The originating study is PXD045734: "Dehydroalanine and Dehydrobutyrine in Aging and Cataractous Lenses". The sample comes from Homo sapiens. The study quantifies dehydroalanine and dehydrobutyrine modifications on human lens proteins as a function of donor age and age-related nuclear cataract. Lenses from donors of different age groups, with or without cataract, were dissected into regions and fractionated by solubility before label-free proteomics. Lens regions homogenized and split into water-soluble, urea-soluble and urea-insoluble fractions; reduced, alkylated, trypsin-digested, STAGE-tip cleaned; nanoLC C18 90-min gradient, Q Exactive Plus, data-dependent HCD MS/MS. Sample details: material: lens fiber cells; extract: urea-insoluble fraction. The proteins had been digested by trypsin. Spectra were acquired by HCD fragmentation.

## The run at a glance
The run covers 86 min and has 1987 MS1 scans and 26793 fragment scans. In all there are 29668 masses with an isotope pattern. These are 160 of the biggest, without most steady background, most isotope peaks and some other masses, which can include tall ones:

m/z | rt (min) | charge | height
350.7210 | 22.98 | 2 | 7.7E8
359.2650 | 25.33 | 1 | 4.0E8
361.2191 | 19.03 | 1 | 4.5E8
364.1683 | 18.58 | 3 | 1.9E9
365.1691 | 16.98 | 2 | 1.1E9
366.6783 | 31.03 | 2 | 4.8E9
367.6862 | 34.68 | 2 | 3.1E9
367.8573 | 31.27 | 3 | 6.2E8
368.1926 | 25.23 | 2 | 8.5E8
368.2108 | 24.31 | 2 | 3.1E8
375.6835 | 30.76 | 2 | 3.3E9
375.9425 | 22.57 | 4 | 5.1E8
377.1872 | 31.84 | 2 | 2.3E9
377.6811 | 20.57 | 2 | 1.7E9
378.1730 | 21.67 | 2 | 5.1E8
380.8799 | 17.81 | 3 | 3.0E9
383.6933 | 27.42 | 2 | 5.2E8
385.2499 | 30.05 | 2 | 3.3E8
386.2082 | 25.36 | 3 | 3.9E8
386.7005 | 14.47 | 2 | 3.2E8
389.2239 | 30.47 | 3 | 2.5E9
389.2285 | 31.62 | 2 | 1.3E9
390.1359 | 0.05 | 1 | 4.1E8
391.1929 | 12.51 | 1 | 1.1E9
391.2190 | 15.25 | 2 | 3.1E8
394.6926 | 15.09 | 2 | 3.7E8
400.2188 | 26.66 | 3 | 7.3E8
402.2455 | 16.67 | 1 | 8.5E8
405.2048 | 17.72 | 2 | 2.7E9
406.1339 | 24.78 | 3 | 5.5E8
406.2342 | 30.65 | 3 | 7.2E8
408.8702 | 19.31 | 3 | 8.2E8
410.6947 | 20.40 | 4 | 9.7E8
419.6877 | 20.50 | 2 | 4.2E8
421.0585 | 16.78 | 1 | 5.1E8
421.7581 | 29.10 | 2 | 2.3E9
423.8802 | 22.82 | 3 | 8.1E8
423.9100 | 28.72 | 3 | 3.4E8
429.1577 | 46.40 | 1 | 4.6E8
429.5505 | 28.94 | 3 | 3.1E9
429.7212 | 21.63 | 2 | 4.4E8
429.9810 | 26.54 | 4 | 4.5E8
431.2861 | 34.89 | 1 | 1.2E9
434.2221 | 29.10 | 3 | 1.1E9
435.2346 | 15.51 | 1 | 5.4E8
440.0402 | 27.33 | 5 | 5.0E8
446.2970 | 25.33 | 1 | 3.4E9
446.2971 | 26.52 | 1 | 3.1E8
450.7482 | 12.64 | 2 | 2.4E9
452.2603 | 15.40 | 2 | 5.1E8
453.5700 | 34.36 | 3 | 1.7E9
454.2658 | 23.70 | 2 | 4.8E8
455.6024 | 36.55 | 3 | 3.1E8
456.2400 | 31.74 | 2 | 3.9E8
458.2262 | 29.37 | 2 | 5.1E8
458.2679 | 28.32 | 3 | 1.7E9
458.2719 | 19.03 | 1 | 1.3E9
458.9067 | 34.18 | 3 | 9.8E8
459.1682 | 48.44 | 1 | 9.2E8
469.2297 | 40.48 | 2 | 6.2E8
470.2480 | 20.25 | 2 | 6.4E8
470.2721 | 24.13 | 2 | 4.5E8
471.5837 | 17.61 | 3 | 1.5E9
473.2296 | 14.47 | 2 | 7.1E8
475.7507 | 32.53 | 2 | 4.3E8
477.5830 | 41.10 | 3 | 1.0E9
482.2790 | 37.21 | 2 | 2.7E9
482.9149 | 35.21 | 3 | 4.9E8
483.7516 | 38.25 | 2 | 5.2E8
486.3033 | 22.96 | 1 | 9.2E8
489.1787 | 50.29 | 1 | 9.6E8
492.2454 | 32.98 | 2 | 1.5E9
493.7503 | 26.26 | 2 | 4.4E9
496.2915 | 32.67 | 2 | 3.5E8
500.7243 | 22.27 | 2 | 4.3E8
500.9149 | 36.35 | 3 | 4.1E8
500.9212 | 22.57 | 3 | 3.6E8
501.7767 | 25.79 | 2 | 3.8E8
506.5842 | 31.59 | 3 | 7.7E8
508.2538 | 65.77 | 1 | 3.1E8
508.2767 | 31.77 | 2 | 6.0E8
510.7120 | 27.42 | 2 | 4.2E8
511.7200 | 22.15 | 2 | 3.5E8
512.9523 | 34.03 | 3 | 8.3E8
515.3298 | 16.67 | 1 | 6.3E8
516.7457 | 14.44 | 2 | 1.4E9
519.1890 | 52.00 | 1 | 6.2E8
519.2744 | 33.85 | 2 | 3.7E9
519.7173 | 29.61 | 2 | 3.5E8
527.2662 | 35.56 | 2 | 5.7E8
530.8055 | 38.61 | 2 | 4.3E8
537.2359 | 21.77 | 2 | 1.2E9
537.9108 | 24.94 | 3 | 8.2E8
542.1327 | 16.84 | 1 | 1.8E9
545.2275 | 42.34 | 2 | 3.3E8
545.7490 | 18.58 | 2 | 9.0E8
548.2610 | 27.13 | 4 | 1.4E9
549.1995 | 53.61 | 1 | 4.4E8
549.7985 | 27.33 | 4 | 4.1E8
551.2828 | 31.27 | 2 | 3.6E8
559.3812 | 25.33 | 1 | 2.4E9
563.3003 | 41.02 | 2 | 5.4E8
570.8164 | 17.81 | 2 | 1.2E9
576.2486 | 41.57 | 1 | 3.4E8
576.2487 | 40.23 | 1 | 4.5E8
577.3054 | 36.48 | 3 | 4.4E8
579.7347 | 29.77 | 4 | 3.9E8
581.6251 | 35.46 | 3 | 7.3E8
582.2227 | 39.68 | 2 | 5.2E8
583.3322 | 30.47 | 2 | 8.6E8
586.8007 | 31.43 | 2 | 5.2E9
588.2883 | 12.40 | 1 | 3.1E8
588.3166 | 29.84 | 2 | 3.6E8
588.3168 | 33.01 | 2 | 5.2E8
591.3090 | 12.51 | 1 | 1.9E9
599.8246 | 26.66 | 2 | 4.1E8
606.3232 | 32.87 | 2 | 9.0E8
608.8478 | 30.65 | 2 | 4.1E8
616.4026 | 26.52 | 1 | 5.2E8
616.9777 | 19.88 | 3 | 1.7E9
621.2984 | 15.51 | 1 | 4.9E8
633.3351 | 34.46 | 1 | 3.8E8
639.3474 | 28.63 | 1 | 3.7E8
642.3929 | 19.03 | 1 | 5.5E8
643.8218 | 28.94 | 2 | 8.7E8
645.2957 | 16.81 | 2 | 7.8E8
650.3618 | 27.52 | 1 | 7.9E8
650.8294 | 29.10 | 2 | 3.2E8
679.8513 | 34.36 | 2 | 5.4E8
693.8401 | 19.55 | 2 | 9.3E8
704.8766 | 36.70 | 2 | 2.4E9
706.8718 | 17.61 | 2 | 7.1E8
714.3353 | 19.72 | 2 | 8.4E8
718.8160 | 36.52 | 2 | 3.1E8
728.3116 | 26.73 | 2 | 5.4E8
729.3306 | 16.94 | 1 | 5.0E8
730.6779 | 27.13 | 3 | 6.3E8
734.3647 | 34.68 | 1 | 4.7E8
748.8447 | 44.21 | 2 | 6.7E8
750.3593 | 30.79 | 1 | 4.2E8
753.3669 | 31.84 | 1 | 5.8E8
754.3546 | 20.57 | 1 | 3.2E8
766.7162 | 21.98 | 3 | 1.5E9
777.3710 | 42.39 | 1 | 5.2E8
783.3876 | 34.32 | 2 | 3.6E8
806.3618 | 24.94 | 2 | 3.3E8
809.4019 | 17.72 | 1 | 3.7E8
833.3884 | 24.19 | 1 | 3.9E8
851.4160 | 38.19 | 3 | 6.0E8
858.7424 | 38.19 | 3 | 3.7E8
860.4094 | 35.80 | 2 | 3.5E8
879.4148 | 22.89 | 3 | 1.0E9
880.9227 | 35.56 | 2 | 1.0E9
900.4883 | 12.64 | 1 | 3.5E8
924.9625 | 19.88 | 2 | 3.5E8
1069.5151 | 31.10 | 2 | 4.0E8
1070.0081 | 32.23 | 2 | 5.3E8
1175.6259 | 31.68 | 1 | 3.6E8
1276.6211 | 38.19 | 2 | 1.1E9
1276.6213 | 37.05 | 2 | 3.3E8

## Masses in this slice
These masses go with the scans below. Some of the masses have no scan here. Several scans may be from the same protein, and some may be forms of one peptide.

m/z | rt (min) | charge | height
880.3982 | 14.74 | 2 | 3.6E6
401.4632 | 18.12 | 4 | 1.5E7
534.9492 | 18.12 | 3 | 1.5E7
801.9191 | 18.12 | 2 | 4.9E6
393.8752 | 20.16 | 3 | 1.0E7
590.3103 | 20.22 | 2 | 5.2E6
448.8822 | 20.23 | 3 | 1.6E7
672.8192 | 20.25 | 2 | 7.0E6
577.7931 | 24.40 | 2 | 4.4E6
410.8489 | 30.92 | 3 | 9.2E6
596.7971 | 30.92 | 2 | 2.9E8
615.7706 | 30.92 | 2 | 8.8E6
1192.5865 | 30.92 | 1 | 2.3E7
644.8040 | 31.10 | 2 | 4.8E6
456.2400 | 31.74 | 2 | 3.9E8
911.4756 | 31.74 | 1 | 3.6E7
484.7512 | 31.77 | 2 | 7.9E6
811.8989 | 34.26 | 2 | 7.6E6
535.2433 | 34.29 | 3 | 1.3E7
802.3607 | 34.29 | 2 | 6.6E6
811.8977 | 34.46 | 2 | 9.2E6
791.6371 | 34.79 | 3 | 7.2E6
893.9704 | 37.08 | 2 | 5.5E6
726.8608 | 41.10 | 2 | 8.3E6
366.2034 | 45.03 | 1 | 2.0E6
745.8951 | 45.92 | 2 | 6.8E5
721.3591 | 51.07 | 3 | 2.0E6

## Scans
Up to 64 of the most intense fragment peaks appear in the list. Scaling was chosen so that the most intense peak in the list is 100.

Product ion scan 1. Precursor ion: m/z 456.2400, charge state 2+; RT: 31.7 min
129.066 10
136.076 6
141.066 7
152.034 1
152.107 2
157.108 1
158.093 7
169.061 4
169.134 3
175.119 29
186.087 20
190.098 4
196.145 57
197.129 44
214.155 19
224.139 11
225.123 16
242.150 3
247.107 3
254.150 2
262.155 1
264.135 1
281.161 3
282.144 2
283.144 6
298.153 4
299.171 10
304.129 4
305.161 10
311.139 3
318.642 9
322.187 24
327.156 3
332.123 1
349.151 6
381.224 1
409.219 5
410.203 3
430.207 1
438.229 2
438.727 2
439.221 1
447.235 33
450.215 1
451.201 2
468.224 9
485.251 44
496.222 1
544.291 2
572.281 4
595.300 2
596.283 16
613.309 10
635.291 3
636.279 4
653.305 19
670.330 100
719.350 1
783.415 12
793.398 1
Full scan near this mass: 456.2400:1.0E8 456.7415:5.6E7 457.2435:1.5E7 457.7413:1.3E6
Assignment: QLGQYFR (very strong)
From: Carbonic anhydrase 14 (CA14, Q9ULX7)
Fragment annotation: 136.076 imm(Y), 157.108 y1-H2O, 158.093 y1-NH3, 175.119 y1, 186.087 int(GQ), 214.155 a2, 224.139 b2-H2O, 225.123 b2-NH3, 242.150 b2, 281.161 b3-H2O, 282.144 b3-NH3, 283.144 int(YF-CO), 299.171 b3, 305.161 y2-NH3, 311.139 int(YF), 322.187 y2, 327.156 y5-NH3(2+), 349.151 int(GQY), 409.219 b4-H2O, 410.203 b4-NH3, 447.235 precursor-H2O(2+), 468.224 y3-NH3, 485.251 y3, 496.222 int(GQYF), 572.281 b5-H2O, 595.300 y4-H2O, 596.283 y4-NH3, 613.309 y4, 653.305 y5-NH3, 670.330 y5, 719.350 b6-H2O, 783.415 y6

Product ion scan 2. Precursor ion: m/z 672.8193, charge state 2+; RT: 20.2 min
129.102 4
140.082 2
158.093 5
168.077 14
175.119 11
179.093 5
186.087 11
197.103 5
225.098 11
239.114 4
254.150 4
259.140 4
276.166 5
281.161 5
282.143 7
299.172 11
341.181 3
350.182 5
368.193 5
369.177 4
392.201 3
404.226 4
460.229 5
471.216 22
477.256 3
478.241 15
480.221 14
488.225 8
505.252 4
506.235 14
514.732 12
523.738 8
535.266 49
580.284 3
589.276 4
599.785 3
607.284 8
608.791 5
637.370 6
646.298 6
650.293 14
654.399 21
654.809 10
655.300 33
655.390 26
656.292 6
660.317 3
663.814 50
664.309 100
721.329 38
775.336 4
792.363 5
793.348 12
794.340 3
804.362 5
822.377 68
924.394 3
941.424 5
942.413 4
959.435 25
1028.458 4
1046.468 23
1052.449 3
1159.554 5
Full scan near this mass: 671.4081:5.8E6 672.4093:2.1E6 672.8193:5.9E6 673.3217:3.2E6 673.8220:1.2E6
Assignment: QGLSHTADMQTR (very strong)
From: Phospholipid-transporting ATPase IB (ATP8A2, Q9NTI2)
Fragment annotation: 158.093 a2, 168.077 b2-H2O, 175.119 y1, 186.087 b2, 197.103 int(SH-CO), 225.098 int(SH), 239.114 int(HT), 259.140 y2-NH3, 276.166 y2, 281.161 b3-H2O, 282.143 b3-NH3, 299.172 b3, 368.193 b4-H2O, 369.177 b4-NH3, 404.226 y3, 480.221 y8(2+), 505.252 b5-H2O, 506.235 b5-NH3, 514.732 y9-H2O(2+), 523.738 y9(2+), 535.266 y4, 580.284 y10(2+), 599.785 y11-H2O(2+), 607.284 b6-NH3, 608.791 y11(2+), 650.293 y5, 663.814 precursor-H2O(2+), 664.309 precursor-NH3(2+), 721.329 y6, 792.363 b8-H2O, 793.348 b8-NH3, 804.362 y7-H2O, 822.377 y7, 924.394 b9-NH3, 941.424 b9, 942.413 y8-NH3, 959.435 y8, 1028.458 y9-H2O, 1046.468 y9, 1052.449 b10-NH3, 1159.554 y10

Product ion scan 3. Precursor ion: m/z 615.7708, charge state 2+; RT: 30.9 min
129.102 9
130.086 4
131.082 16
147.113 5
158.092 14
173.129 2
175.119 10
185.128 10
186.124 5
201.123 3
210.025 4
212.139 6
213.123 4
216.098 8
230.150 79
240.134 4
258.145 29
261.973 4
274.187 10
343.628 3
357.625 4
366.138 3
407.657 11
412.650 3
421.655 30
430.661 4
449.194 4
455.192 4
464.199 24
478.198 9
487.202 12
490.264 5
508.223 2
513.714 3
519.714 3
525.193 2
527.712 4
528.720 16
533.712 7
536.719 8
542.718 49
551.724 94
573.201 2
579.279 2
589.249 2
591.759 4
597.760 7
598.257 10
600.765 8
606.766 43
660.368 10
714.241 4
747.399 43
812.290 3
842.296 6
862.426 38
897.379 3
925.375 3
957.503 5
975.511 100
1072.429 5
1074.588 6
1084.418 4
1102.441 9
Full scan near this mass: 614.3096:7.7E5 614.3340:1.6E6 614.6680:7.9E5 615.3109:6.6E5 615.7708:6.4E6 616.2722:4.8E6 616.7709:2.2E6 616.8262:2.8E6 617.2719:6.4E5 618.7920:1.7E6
Assignment: unidentified

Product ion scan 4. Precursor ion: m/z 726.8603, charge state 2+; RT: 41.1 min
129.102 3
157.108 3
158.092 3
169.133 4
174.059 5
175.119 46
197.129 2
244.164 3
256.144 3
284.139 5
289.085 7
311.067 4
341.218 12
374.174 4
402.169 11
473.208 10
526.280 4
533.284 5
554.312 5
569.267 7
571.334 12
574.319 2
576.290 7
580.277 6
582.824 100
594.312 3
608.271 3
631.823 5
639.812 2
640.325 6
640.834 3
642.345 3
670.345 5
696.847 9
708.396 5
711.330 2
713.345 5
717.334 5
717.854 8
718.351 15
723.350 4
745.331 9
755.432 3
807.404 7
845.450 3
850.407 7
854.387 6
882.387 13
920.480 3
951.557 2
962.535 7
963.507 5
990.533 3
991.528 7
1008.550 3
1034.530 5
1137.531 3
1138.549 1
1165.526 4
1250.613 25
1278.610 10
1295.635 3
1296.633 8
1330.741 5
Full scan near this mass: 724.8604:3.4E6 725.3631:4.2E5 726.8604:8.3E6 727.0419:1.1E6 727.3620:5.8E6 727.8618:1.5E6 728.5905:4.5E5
Assignment: unassigned

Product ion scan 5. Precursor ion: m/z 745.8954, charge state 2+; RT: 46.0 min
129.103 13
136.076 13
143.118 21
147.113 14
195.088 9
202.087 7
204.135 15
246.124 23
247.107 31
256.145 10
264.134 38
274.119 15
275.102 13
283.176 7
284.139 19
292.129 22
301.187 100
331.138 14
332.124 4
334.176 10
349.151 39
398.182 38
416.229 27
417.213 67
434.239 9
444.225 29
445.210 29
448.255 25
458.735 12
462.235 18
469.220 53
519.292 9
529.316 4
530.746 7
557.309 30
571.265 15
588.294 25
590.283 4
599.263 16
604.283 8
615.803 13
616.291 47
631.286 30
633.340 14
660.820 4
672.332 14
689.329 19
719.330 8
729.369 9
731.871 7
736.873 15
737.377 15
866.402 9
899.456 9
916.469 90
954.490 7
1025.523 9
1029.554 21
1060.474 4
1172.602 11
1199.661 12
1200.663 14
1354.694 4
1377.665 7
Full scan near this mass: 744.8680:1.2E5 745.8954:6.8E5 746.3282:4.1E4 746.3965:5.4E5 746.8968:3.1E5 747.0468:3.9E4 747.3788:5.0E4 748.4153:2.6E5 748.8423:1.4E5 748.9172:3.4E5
Assignment: QYGIIPWNAFPGK (very strong)
From: Isoform 4 of Neuronal membrane glycoprotein M6-b (GPM6B, Q13491-4) (or a close relative)
Fragment annotation: 129.103 y1-H2O, 136.076 imm(Y), 147.113 y1, 204.135 y2, 256.145 int(PW-CO), 264.134 a2, 274.119 b2-H2O, 275.102 b2-NH3, 283.176 y3-H2O, 284.139 int(PW), 292.129 b2, 301.187 y3, 331.138 b3-H2O, 332.124 b3-NH3, 334.176 int(YGI), 349.151 b3, 398.182 int(PWN), 434.239 a4, 444.225 b4-H2O, 445.210 b4-NH3, 448.255 y4, 458.735 y8(2+), 462.235 b4, 469.220 int(PWNA), 519.292 y5, 557.309 b5-H2O, 616.291 int(PWNAF), 633.340 y6, 737.377 precursor-NH3(2+), 916.469 y8, 954.490 b8-H2O, 1025.523 b9-H2O, 1029.554 y9, 1199.661 y11, 1200.663 y11+i

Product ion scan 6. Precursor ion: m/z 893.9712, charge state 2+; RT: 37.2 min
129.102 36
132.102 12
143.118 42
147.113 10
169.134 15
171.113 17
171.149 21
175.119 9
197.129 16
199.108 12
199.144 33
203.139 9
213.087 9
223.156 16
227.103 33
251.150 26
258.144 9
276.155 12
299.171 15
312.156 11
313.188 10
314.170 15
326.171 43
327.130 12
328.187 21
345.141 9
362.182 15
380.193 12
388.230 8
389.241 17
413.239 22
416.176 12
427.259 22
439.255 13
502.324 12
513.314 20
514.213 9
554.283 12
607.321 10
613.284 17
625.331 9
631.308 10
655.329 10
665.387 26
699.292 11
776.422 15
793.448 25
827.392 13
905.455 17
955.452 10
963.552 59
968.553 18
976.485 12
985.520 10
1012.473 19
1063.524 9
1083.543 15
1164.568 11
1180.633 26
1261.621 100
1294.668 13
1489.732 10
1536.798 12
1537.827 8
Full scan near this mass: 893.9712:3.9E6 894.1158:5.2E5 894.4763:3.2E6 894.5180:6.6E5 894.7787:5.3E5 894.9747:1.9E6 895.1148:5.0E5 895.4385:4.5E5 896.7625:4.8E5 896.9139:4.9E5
Assignment: VVVDLPTSASSSMPLQR (very strong)
From: Phakinin (BFSP2, Q13515)
Fragment annotation: 171.149 a2, 175.119 y1, 199.144 b2, 314.170 int(VVD), 326.171 int(DLP), 328.187 int(VDL), 413.239 b4, 513.314 y4, 631.308 y12(2+), 793.448 b8-H2O, 905.455 y8, 976.485 y9, 1063.524 y10, 1164.568 y11, 1261.621 y12, 1489.732 y14

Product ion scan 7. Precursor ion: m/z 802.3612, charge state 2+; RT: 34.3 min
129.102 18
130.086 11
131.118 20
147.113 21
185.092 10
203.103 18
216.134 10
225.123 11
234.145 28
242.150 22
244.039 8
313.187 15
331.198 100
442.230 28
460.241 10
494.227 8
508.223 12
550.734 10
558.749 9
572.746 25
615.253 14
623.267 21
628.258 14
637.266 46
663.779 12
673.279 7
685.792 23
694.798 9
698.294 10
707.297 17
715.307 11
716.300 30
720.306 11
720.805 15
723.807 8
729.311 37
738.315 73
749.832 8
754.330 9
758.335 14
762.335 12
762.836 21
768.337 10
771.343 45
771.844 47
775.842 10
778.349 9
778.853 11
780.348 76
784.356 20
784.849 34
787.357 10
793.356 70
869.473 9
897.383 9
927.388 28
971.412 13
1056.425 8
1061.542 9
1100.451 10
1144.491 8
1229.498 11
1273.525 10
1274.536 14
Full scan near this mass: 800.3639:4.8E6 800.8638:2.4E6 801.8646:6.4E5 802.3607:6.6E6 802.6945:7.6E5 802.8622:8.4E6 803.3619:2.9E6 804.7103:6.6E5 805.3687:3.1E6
Assignment: LQGTLFSTEEEPSK, carrying a calcium ion in place of two protons (+37.947 Da) at an undetermined site (weak)
From: Carbonic anhydrase 14 (CA14, Q9ULX7), if the peptide is right
Fragment annotation: 129.102 y1-H2O, 130.086 y1-NH3, 147.113 y1, 216.134 y2-H2O, 225.123 b2-NH3, 234.145 y2, 242.150 b2, 313.187 y3-H2O, 331.198 y3, 442.230 y4-H2O, 460.241 y4, 673.279 y12-NH3(2+), 793.356 precursor-H2O(2+), 1144.491 b10, 1273.525 b11, 1274.536 b11+i

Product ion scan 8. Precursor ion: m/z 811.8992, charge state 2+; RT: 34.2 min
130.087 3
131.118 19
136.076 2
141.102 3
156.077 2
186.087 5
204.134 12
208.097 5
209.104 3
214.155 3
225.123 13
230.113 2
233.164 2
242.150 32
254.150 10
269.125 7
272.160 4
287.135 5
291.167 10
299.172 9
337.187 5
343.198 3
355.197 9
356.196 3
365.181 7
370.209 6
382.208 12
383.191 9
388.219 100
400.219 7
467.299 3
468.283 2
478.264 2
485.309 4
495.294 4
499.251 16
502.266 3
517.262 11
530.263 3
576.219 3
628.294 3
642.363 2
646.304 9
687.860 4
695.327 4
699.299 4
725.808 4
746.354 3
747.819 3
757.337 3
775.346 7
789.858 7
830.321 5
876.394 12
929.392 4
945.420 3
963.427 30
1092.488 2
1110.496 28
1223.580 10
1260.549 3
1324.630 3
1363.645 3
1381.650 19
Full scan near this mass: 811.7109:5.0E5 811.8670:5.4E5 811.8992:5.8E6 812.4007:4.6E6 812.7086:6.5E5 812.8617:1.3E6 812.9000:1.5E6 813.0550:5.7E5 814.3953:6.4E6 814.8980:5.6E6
Assignment: no reliable match

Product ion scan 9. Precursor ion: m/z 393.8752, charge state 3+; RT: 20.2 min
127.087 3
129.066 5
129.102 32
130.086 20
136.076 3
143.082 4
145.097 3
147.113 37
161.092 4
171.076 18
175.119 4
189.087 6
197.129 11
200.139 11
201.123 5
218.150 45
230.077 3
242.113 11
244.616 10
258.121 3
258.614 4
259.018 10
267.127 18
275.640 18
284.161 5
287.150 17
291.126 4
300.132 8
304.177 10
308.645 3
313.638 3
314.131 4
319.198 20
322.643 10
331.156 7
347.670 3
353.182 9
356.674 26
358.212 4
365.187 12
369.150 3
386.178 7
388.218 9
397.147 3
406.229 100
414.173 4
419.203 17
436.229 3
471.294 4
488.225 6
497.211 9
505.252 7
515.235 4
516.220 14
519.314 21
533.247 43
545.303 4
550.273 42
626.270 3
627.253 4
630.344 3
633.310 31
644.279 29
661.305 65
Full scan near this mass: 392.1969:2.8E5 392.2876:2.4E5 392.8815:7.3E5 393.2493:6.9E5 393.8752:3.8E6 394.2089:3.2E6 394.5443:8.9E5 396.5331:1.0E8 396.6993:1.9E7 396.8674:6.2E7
Assignment: FRDNQISTAK (very strong)
From: Phospholipid-transporting ATPase IB (ATP8A2, Q9NTI2)
Fragment annotation: 129.102 y1-H2O, 130.086 y1-NH3, 147.113 y1, 161.092 int(ST-CO), 171.076 int(ST-H2O), 189.087 int(ST), 200.139 y2-H2O, 201.123 y2-NH3, 218.150 y2, 230.077 int(DN), 258.121 b4-H2O(2+), 258.614 b4-NH3(2+), 267.127 b4(2+), 287.150 b2-NH3, 304.177 b2, 319.198 y3, 322.643 b5-NH3(2+), 331.156 b5(2+), 386.178 int(RDN), 388.218 y4-H2O, 406.229 y4, 419.203 b3, 505.252 a4, 515.235 b4-H2O, 516.220 b4-NH3, 519.314 y5, 533.247 b4, 630.344 y6-NH3, 633.310 a5, 644.279 b5-NH3, 661.305 b5

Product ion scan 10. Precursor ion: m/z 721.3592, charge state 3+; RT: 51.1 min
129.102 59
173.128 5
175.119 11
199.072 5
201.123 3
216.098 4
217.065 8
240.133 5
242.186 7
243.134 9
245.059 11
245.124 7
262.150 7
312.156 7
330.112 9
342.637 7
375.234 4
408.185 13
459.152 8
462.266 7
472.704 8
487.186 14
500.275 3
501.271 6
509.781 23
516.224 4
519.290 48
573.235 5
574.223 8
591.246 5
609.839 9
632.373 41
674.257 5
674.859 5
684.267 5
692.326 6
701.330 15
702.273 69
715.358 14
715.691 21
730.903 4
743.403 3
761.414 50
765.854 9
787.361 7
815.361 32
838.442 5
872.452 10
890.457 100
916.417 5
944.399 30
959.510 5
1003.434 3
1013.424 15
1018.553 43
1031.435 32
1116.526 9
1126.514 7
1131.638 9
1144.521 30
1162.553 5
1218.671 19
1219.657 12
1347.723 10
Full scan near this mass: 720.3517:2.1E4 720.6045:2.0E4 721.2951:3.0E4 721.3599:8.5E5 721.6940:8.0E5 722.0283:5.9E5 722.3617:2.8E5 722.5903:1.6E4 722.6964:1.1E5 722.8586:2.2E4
Assignment: M[Oxidation]D[Dehydrated]LESQIESLKEELGSLSR (strong)
From: Phakinin (BFSP2, Q13515)
Fragment annotation: 173.128 int(SL-CO), 175.119 y1, 201.123 int(SL), 216.098 int(SQ), 217.065 a2, 242.186 int(LK), 243.134 int(LE), 245.059 b2, 245.124 y2-NH3, 262.150 y2, 375.234 y3, 462.266 y4, 487.186 b4, 500.275 int(LKEE), 509.781 y9(2+), 519.290 y5, 574.223 b5, 609.839 y11(2+), 632.373 y6, 684.267 b6-H2O, 692.326 b12-H2O(2+), 701.330 b12(2+), 702.273 b6, 715.358 precursor-H2O(3+), 715.691 precursor-NH3(3+), 730.903 y13(2+), 743.403 y7-H2O, 761.414 y7, 765.854 b13(2+), 787.361 a7, 815.361 b7, 838.442 y15(2+), 872.452 y8-H2O, 890.457 y8, 944.399 b8, 959.510 y17(2+), 1013.424 b9-H2O, 1018.553 y9, 1031.435 b9, 1116.526 a10, 1126.514 b10-H2O, 1131.638 y10, 1144.521 b10, 1218.671 y11, 1347.723 y12

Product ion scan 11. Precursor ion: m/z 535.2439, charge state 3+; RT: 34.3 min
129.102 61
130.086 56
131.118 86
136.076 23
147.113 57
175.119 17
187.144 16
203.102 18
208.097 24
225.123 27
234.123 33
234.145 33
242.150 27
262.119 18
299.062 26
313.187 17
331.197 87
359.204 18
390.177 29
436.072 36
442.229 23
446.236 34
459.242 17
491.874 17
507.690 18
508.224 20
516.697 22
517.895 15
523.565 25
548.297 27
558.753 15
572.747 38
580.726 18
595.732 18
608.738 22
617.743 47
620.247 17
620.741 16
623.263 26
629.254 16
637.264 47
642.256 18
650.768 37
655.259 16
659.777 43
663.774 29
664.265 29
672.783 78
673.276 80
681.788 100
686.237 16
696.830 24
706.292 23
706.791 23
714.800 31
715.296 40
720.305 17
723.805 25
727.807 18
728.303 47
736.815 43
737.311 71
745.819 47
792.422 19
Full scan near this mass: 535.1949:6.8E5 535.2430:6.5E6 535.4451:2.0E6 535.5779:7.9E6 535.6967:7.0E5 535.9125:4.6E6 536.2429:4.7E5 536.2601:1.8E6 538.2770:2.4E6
Assignment: LQGTLFSTEEEPSK with a calcium ion in place of two protons (+37.947 Da); the site is not settled (weak)
From: Carbonic anhydrase 14 (CA14, Q9ULX7), if the peptide is right
Fragment annotation: 129.102 y1-H2O, 130.086 y1-NH3, 147.113 y1, 225.123 b2-NH3, 234.145 y2, 242.150 b2, 313.187 y3-H2O, 331.197 y3, 442.229 y4-H2O, 672.783 y12-H2O(2+), 673.276 y12-NH3(2+), 681.788 y12(2+), 736.815 y13-H2O(2+), 737.311 y13-NH3(2+), 745.819 y13(2+)

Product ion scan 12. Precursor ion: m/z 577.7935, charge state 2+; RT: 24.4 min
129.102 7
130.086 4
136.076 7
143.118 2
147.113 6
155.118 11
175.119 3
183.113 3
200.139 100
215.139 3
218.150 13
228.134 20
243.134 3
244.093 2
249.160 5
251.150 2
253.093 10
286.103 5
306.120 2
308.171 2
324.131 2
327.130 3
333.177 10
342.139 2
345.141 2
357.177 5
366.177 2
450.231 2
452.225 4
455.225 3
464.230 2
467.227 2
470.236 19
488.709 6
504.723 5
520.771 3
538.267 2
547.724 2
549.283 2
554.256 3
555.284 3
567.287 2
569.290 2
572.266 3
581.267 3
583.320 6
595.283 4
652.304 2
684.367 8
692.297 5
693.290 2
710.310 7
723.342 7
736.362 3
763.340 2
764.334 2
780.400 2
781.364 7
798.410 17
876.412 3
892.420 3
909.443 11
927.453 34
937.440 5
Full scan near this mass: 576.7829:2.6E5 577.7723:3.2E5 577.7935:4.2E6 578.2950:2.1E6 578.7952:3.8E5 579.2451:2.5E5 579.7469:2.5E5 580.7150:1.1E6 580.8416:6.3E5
Assignment: [Carbamidomethyl]-GLENTLHDAK (moderate)
From: Phakinin (BFSP2, Q13515), if the peptide is right
Fragment annotation: 129.102 y1-H2O, 130.086 y1-NH3, 147.113 y1, 200.139 a2, 215.139 int(TL), 218.150 y2, 228.134 b2, 243.134 int(LE), 244.093 int(EN), 251.150 int(LH), 253.093 int(HD), 324.131 int(HDA), 327.130 int(ENT-H2O), 333.177 y3, 345.141 int(ENT), 357.177 b3, 366.177 int(LHD), 452.225 y4-H2O, 455.225 y8-H2O(2+), 464.230 y8(2+), 467.227 int(TLHD), 470.236 y4, 520.771 y9(2+), 554.256 b5-H2O, 572.266 b5, 583.320 y5, 684.367 y6, 780.400 y7-H2O, 798.410 y7, 909.443 y8-H2O, 927.453 y8, 937.440 b8

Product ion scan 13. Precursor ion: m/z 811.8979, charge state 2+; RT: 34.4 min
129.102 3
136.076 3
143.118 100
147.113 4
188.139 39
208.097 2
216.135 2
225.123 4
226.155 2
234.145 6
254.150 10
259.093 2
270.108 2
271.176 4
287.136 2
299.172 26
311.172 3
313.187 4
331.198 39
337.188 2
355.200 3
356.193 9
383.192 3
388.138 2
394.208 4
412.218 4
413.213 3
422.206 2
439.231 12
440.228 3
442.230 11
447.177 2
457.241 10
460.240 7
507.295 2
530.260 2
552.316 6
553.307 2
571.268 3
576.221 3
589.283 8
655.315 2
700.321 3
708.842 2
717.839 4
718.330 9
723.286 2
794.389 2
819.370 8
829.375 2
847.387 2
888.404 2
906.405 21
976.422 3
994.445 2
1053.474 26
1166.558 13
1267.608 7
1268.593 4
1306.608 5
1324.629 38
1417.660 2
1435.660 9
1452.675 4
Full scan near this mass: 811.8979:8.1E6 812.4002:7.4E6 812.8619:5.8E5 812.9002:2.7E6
Assignment: [Carbamidomethyl]-LQGTLFSTEEEPSK (strong)
From: Carbonic anhydrase 14 (CA14, Q9ULX7)
Fragment annotation: 129.102 y1-H2O, 143.118 a1, 147.113 y1, 216.135 y2-H2O, 234.145 y2, 259.093 int(EE), 271.176 a2, 287.136 int(QGT), 299.172 b2, 313.187 y3-H2O, 331.198 y3, 356.193 b3, 388.138 int(EEE), 439.231 b4-H2O, 442.230 y4-H2O, 457.241 b4, 460.240 y4, 552.316 b5-H2O, 571.268 y5-H2O, 589.283 y5, 700.321 y6-H2O, 717.839 y13-H2O(2+), 718.330 y6, 819.370 y7, 906.405 y8, 1053.474 y9, 1166.558 y10, 1267.608 y11, 1306.608 y12-H2O, 1324.629 y12, 1435.660 y13-NH3, 1452.675 y13

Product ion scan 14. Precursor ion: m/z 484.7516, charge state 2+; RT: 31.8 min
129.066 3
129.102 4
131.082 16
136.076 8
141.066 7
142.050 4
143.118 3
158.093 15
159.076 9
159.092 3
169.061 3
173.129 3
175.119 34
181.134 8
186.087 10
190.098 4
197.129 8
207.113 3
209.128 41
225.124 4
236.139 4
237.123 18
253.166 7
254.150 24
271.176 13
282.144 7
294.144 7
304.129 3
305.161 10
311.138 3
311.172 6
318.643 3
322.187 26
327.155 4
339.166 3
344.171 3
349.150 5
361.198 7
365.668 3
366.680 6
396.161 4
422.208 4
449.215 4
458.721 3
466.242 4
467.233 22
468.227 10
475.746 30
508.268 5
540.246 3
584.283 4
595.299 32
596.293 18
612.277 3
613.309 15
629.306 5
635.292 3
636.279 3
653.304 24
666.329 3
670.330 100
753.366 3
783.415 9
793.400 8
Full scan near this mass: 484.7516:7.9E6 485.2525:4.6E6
Compared with scan 1, the neutral mass is about 57.02 Da heavier. Recurring here: scan 1's y1, y2, y4, y5 and y6.
Assignment: [Carbamidomethyl]-QLGQYFR (strong)
From: Carbonic anhydrase 14 (CA14, Q9ULX7)
Fragment annotation: 136.076 imm(Y), 158.093 a1, 175.119 y1, 186.087 b1, 271.176 a2, 282.144 b2-NH3, 305.161 y2-NH3, 311.138 int(YF), 322.187 y2, 327.155 y5-NH3(2+), 339.166 b3-NH3, 349.150 int(GQY), 466.242 b4-H2O, 468.227 y3-NH3, 475.746 precursor-H2O(2+), 595.299 y4-H2O, 613.309 y4, 629.306 b5-H2O, 653.304 y5-NH3, 670.330 y5, 783.415 y6

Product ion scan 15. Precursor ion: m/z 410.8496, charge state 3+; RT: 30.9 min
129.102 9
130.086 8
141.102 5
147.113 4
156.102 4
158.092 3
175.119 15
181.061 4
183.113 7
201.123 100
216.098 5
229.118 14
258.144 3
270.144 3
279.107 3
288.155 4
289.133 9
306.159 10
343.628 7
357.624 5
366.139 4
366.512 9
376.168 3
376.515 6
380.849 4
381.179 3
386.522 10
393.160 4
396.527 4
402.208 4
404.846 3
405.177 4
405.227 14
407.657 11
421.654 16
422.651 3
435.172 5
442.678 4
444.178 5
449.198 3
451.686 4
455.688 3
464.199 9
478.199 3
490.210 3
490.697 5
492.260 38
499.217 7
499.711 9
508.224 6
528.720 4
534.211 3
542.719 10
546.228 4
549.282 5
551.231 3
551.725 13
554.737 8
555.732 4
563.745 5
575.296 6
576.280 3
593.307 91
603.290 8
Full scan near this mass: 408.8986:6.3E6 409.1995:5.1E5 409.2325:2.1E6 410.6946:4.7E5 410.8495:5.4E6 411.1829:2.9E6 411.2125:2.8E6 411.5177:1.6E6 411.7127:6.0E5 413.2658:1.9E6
Assignment: no confident match

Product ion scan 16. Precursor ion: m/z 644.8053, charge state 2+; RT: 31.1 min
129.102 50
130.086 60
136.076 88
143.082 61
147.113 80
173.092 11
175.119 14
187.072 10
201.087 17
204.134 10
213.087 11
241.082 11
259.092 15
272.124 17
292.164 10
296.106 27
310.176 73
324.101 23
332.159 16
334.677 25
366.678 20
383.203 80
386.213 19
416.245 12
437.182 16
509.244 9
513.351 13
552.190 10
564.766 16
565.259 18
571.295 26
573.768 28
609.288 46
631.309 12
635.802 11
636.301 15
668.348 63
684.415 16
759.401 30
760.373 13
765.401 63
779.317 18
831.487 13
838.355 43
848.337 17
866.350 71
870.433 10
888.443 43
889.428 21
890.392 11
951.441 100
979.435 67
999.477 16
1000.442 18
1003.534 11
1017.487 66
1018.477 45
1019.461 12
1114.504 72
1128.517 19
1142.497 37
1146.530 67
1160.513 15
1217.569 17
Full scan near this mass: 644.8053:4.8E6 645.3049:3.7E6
Assignment: AAEEEINSLYK plus a sodium ion in place of a proton (+21.982 Da), site not determined (strong)
From: Phakinin (BFSP2, Q13515)
Fragment annotation: 129.102 y1-H2O, 130.086 y1-NH3, 136.076 imm(Y), 143.082 b2, 147.113 y1, 173.092 int(AE-CO), 201.087 int(AE), 241.082 int(EE-H2O), 259.092 int(EE), 272.124 b3, 292.164 y2-H2O, 310.176 y2, 509.244 y8(2+), 552.190 b5, 564.766 y9-H2O(2+), 565.259 y9-NH3(2+), 573.768 y9(2+), 609.288 y10(2+), 635.802 precursor-H2O(2+), 636.301 precursor-H2O(2+)+i, 779.317 b7, 838.355 a8, 848.337 b8-H2O, 866.350 b8, 870.433 y7-H2O, 888.443 y7, 951.441 a9, 979.435 b9, 999.477 y8-H2O, 1017.487 y8, 1114.504 a10, 1128.517 y9-H2O, 1142.497 b10, 1146.530 y9, 1217.569 y10

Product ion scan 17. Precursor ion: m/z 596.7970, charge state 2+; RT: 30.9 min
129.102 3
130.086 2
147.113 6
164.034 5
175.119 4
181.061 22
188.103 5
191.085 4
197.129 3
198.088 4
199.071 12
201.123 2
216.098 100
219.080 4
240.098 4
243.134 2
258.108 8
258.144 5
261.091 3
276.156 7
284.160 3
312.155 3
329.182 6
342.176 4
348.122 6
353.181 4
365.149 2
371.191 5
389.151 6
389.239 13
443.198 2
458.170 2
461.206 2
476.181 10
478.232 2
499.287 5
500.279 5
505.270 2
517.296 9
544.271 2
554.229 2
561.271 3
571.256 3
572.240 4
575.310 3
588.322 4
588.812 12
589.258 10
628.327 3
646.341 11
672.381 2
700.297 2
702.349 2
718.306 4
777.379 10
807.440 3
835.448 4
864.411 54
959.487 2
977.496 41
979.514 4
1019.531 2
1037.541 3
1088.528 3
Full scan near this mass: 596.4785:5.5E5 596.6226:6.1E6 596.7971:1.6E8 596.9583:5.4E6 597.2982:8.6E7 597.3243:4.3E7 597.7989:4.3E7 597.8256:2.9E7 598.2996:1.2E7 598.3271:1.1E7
Assignment: SQISMEQLEK (very strong)
From: Carbonic anhydrase 14 (CA14, Q9ULX7)
Fragment annotation: 129.102 y1-H2O, 130.086 y1-NH3, 147.113 y1, 188.103 a2, 191.085 int(SM-CO), 198.088 b2-H2O, 199.071 b2-NH3, 201.123 int(IS), 216.098 b2, 219.080 int(SM), 240.098 int(EQ-H2O), 243.134 int(LE), 258.108 int(EQ), 258.144 y2-H2O, 261.091 int(ME), 276.156 y2, 312.155 b3-NH3, 329.182 b3, 348.122 int(SME), 353.181 int(EQL-H2O), 371.191 int(EQL), 389.151 int(MEQ), 389.239 y3, 461.206 int(ISME), 476.181 int(SMEQ), 499.287 y4-H2O, 517.296 y4, 544.271 y9-H2O(2+), 628.327 y5-H2O, 646.341 y5, 777.379 y6, 864.411 y7, 959.487 y8-H2O, 977.496 y8, 1088.528 y9-NH3
Probably co-isolated: RTLGPFYPSR [z=2] - 175.119 y1, 672.381 b6, 835.448 b7, 1019.531 b9, 1037.541 y9

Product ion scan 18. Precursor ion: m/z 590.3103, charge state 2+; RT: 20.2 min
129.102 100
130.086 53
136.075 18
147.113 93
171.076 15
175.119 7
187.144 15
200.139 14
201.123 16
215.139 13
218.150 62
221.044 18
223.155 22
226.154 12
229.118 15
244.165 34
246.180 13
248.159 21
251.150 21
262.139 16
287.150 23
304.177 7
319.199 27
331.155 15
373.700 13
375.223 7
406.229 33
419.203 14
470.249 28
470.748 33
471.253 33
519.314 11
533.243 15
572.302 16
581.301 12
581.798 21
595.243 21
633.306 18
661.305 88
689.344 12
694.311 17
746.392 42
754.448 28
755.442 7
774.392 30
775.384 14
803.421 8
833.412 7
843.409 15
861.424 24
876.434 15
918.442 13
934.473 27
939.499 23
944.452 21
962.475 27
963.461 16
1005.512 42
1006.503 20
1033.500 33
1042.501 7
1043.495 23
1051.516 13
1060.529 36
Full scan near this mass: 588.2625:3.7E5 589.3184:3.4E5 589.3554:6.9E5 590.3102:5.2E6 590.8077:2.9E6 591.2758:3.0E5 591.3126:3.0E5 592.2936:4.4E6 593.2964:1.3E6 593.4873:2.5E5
The same neutral mass as scan 9, in a different charge state and at about the same time. The peaks in common include that scan's b4, b5, b5(2+), y1, y2, y3, y4 and y5.
Assignment: FRDNQISTAK (very strong)
From: Phospholipid-transporting ATPase IB (ATP8A2, Q9NTI2)
Fragment annotation: 129.102 y1-H2O, 130.086 y1-NH3, 147.113 y1, 200.139 y2-H2O, 201.123 y2-NH3, 218.150 y2, 287.150 b2-NH3, 304.177 b2, 319.199 y3, 331.155 b5(2+), 406.229 y4, 419.203 b3, 519.314 y5, 533.243 b4, 581.301 precursor-H2O(2+), 581.798 precursor-NH3(2+), 633.306 a5, 661.305 b5, 746.392 a6, 774.392 b6, 843.409 b7-H2O, 861.424 b7, 876.434 y8, 934.473 a8, 944.452 b8-H2O, 962.475 b8, 1005.512 a9, 1033.500 b9

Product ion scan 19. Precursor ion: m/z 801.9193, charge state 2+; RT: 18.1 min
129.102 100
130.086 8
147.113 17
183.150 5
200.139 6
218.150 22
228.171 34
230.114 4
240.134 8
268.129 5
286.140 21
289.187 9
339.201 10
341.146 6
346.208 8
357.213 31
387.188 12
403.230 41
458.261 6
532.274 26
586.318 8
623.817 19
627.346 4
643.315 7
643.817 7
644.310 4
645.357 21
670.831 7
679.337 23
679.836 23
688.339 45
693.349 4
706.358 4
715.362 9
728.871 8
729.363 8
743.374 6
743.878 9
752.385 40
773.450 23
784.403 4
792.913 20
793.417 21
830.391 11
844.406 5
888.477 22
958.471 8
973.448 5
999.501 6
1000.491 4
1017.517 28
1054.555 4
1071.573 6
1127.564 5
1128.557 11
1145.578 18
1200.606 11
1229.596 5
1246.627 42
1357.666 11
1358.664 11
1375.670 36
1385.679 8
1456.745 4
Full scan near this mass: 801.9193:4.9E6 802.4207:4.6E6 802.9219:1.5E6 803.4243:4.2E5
Assignment: VKETQEDKLEGGAAK (very strong)
From: Band 4.1-like protein 2 (EPB41L2, O43491)
Fragment annotation: 129.102 y1-H2O, 130.086 y1-NH3, 147.113 y1, 200.139 y2-H2O, 218.150 y2, 228.171 b2, 230.114 int(TQ), 289.187 y3, 339.201 b3-H2O, 346.208 y4, 357.213 b3, 403.230 y5, 458.261 b4, 532.274 y6, 586.318 b5, 623.817 y12(2+), 627.346 y7-H2O, 645.357 y7, 679.337 y13-H2O(2+), 679.836 y13-H2O(2+)+i, 688.339 y13(2+), 693.349 b13(2+), 715.362 b6, 728.871 b14(2+), 743.374 y14-H2O(2+), 743.878 y14-NH3(2+), 752.385 y14(2+), 773.450 y8, 792.913 precursor-H2O(2+), 793.417 precursor-H2O(2+)+i, 830.391 b7, 888.477 y9, 1000.491 y10-NH3, 1017.517 y10, 1071.573 b9, 1127.564 y11-H2O, 1128.557 y11-NH3, 1145.578 y11, 1200.606 b10, 1229.596 y12-NH3, 1246.627 y12, 1357.666 y13-H2O, 1358.664 y13-H2O+i, 1375.670 y13, 1385.679 b13

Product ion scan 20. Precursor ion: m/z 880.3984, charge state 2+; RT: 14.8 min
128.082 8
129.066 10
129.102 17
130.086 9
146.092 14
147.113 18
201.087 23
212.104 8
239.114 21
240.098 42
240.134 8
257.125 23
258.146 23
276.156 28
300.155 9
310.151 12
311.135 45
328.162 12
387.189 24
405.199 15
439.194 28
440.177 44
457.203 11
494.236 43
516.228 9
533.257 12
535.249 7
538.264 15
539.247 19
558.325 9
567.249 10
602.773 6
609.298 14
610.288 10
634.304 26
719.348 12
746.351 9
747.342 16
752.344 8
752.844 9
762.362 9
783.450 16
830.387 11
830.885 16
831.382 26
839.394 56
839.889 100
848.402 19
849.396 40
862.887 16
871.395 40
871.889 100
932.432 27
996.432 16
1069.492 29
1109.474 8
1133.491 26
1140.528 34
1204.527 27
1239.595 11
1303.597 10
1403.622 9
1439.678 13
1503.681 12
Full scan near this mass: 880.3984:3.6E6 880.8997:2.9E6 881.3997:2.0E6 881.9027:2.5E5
Assignment: QQAEVAHM[Oxidation]SQTQEEK (very strong)
From: Phakinin (BFSP2, Q13515)
Fragment annotation: 129.102 y1-H2O, 130.086 y1-NH3, 147.113 y1, 201.087 int(AE), 239.114 b2-H2O, 240.098 b2-NH3, 257.125 b2, 258.146 y2-H2O, 276.156 y2, 300.155 int(AEV), 310.151 b3-H2O, 311.135 b3-NH3, 328.162 b3, 387.189 y3-H2O, 405.199 y3, 439.194 b4-H2O, 440.177 b4-NH3, 457.203 b4, 516.228 y4-NH3, 533.257 y4, 535.249 y9-CH4SO(2+), 538.264 b5-H2O, 539.247 b5-NH3, 567.249 y9(2+), 602.773 y10(2+), 609.298 b6-H2O, 610.288 b6-NH3, 634.304 y5, 746.351 b7-H2O, 747.342 b7-NH3, 752.344 y13(2+), 752.844 y13(2+)+i, 762.362 y6, 831.382 y7-H2O, 848.402 precursor-CH4SO(2+), 849.396 y7, 871.395 precursor-H2O(2+), 871.889 precursor-NH3(2+), 932.432 y8-CH4SO, 996.432 y8, 1069.492 y9-CH4SO, 1109.474 b10-NH3, 1133.491 y9, 1140.528 y10-CH4SO, 1204.527 y10, 1239.595 y11-CH4SO, 1303.597 y11, 1439.678 y13-CH4SO, 1503.681 y13

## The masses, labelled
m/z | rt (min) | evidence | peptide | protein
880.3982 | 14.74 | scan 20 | QQAEVAHM[Oxidation]SQTQEEK | BFSP2
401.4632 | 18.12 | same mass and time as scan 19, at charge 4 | VKETQEDKLEGGAAK | EPB41L2
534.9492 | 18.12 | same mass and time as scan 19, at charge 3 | VKETQEDKLEGGAAK | EPB41L2
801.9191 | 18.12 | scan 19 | VKETQEDKLEGGAAK | EPB41L2
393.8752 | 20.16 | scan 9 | FRDNQISTAK | ATP8A2
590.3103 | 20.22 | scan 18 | FRDNQISTAK | ATP8A2
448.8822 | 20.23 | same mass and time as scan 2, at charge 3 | QGLSHTADMQTR | ATP8A2
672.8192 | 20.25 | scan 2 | QGLSHTADMQTR | ATP8A2
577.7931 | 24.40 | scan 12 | [Carbamidomethyl]-GLENTLHDAK (uncertain) | BFSP2, if the peptide is right
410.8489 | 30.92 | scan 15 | unknown | -
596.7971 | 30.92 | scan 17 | SQISMEQLEK | CA14
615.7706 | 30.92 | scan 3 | unknown | -
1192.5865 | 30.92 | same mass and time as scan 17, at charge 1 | SQISMEQLEK | CA14
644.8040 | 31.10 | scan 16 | AAEEEINSLYK, carrying a sodium ion in place of a proton (+21.982 Da) at an undetermined site | BFSP2
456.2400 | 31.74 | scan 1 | QLGQYFR | CA14
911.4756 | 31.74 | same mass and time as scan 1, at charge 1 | QLGQYFR | CA14
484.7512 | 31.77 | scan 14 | [Carbamidomethyl]-QLGQYFR | CA14
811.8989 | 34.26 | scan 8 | unknown | -
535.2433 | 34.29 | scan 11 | LQGTLFSTEEEPSK, carrying a calcium ion in place of two protons (+37.947 Da) at an undetermined site (only a guess) | CA14, if the peptide is right
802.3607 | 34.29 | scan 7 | LQGTLFSTEEEPSK with a calcium ion in place of two protons (+37.947 Da) (unlocalised) (only a guess) | CA14, if the peptide is right
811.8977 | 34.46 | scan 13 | [Carbamidomethyl]-LQGTLFSTEEEPSK | CA14
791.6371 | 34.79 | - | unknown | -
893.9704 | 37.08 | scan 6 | VVVDLPTSASSSMPLQR | BFSP2
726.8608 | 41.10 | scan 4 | unknown | -
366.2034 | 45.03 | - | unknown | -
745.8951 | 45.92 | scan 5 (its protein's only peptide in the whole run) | QYGIIPWNAFPGK | GPM6B (or a close relative) (rests on one peptide)
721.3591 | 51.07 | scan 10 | M[Oxidation]D[Dehydrated]LESQIESLKEELGSLSR | BFSP2

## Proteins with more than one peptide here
- Scans 1, 13, 14 and 17: 3 peptides of Carbonic anhydrase 14 (CA14, Q9ULX7). These scans cover residues 205-211 and 234-257 of its 337 residues. Scans 7 and 11 may belong here too.
- Scans 2, 9 and 18: 2 peptides of Phospholipid-transporting ATPase IB (ATP8A2, Q9NTI2). These scans cover residues 68-77 and 217-228 of its 1188 residues.
- Scans 6, 10, 16 and 20: 4 peptides of Phakinin (BFSP2, Q13515). These scans cover residues 6-22, 201-211, 221-239 and 298-312 of its 415 residues. Scan 12 may belong here too.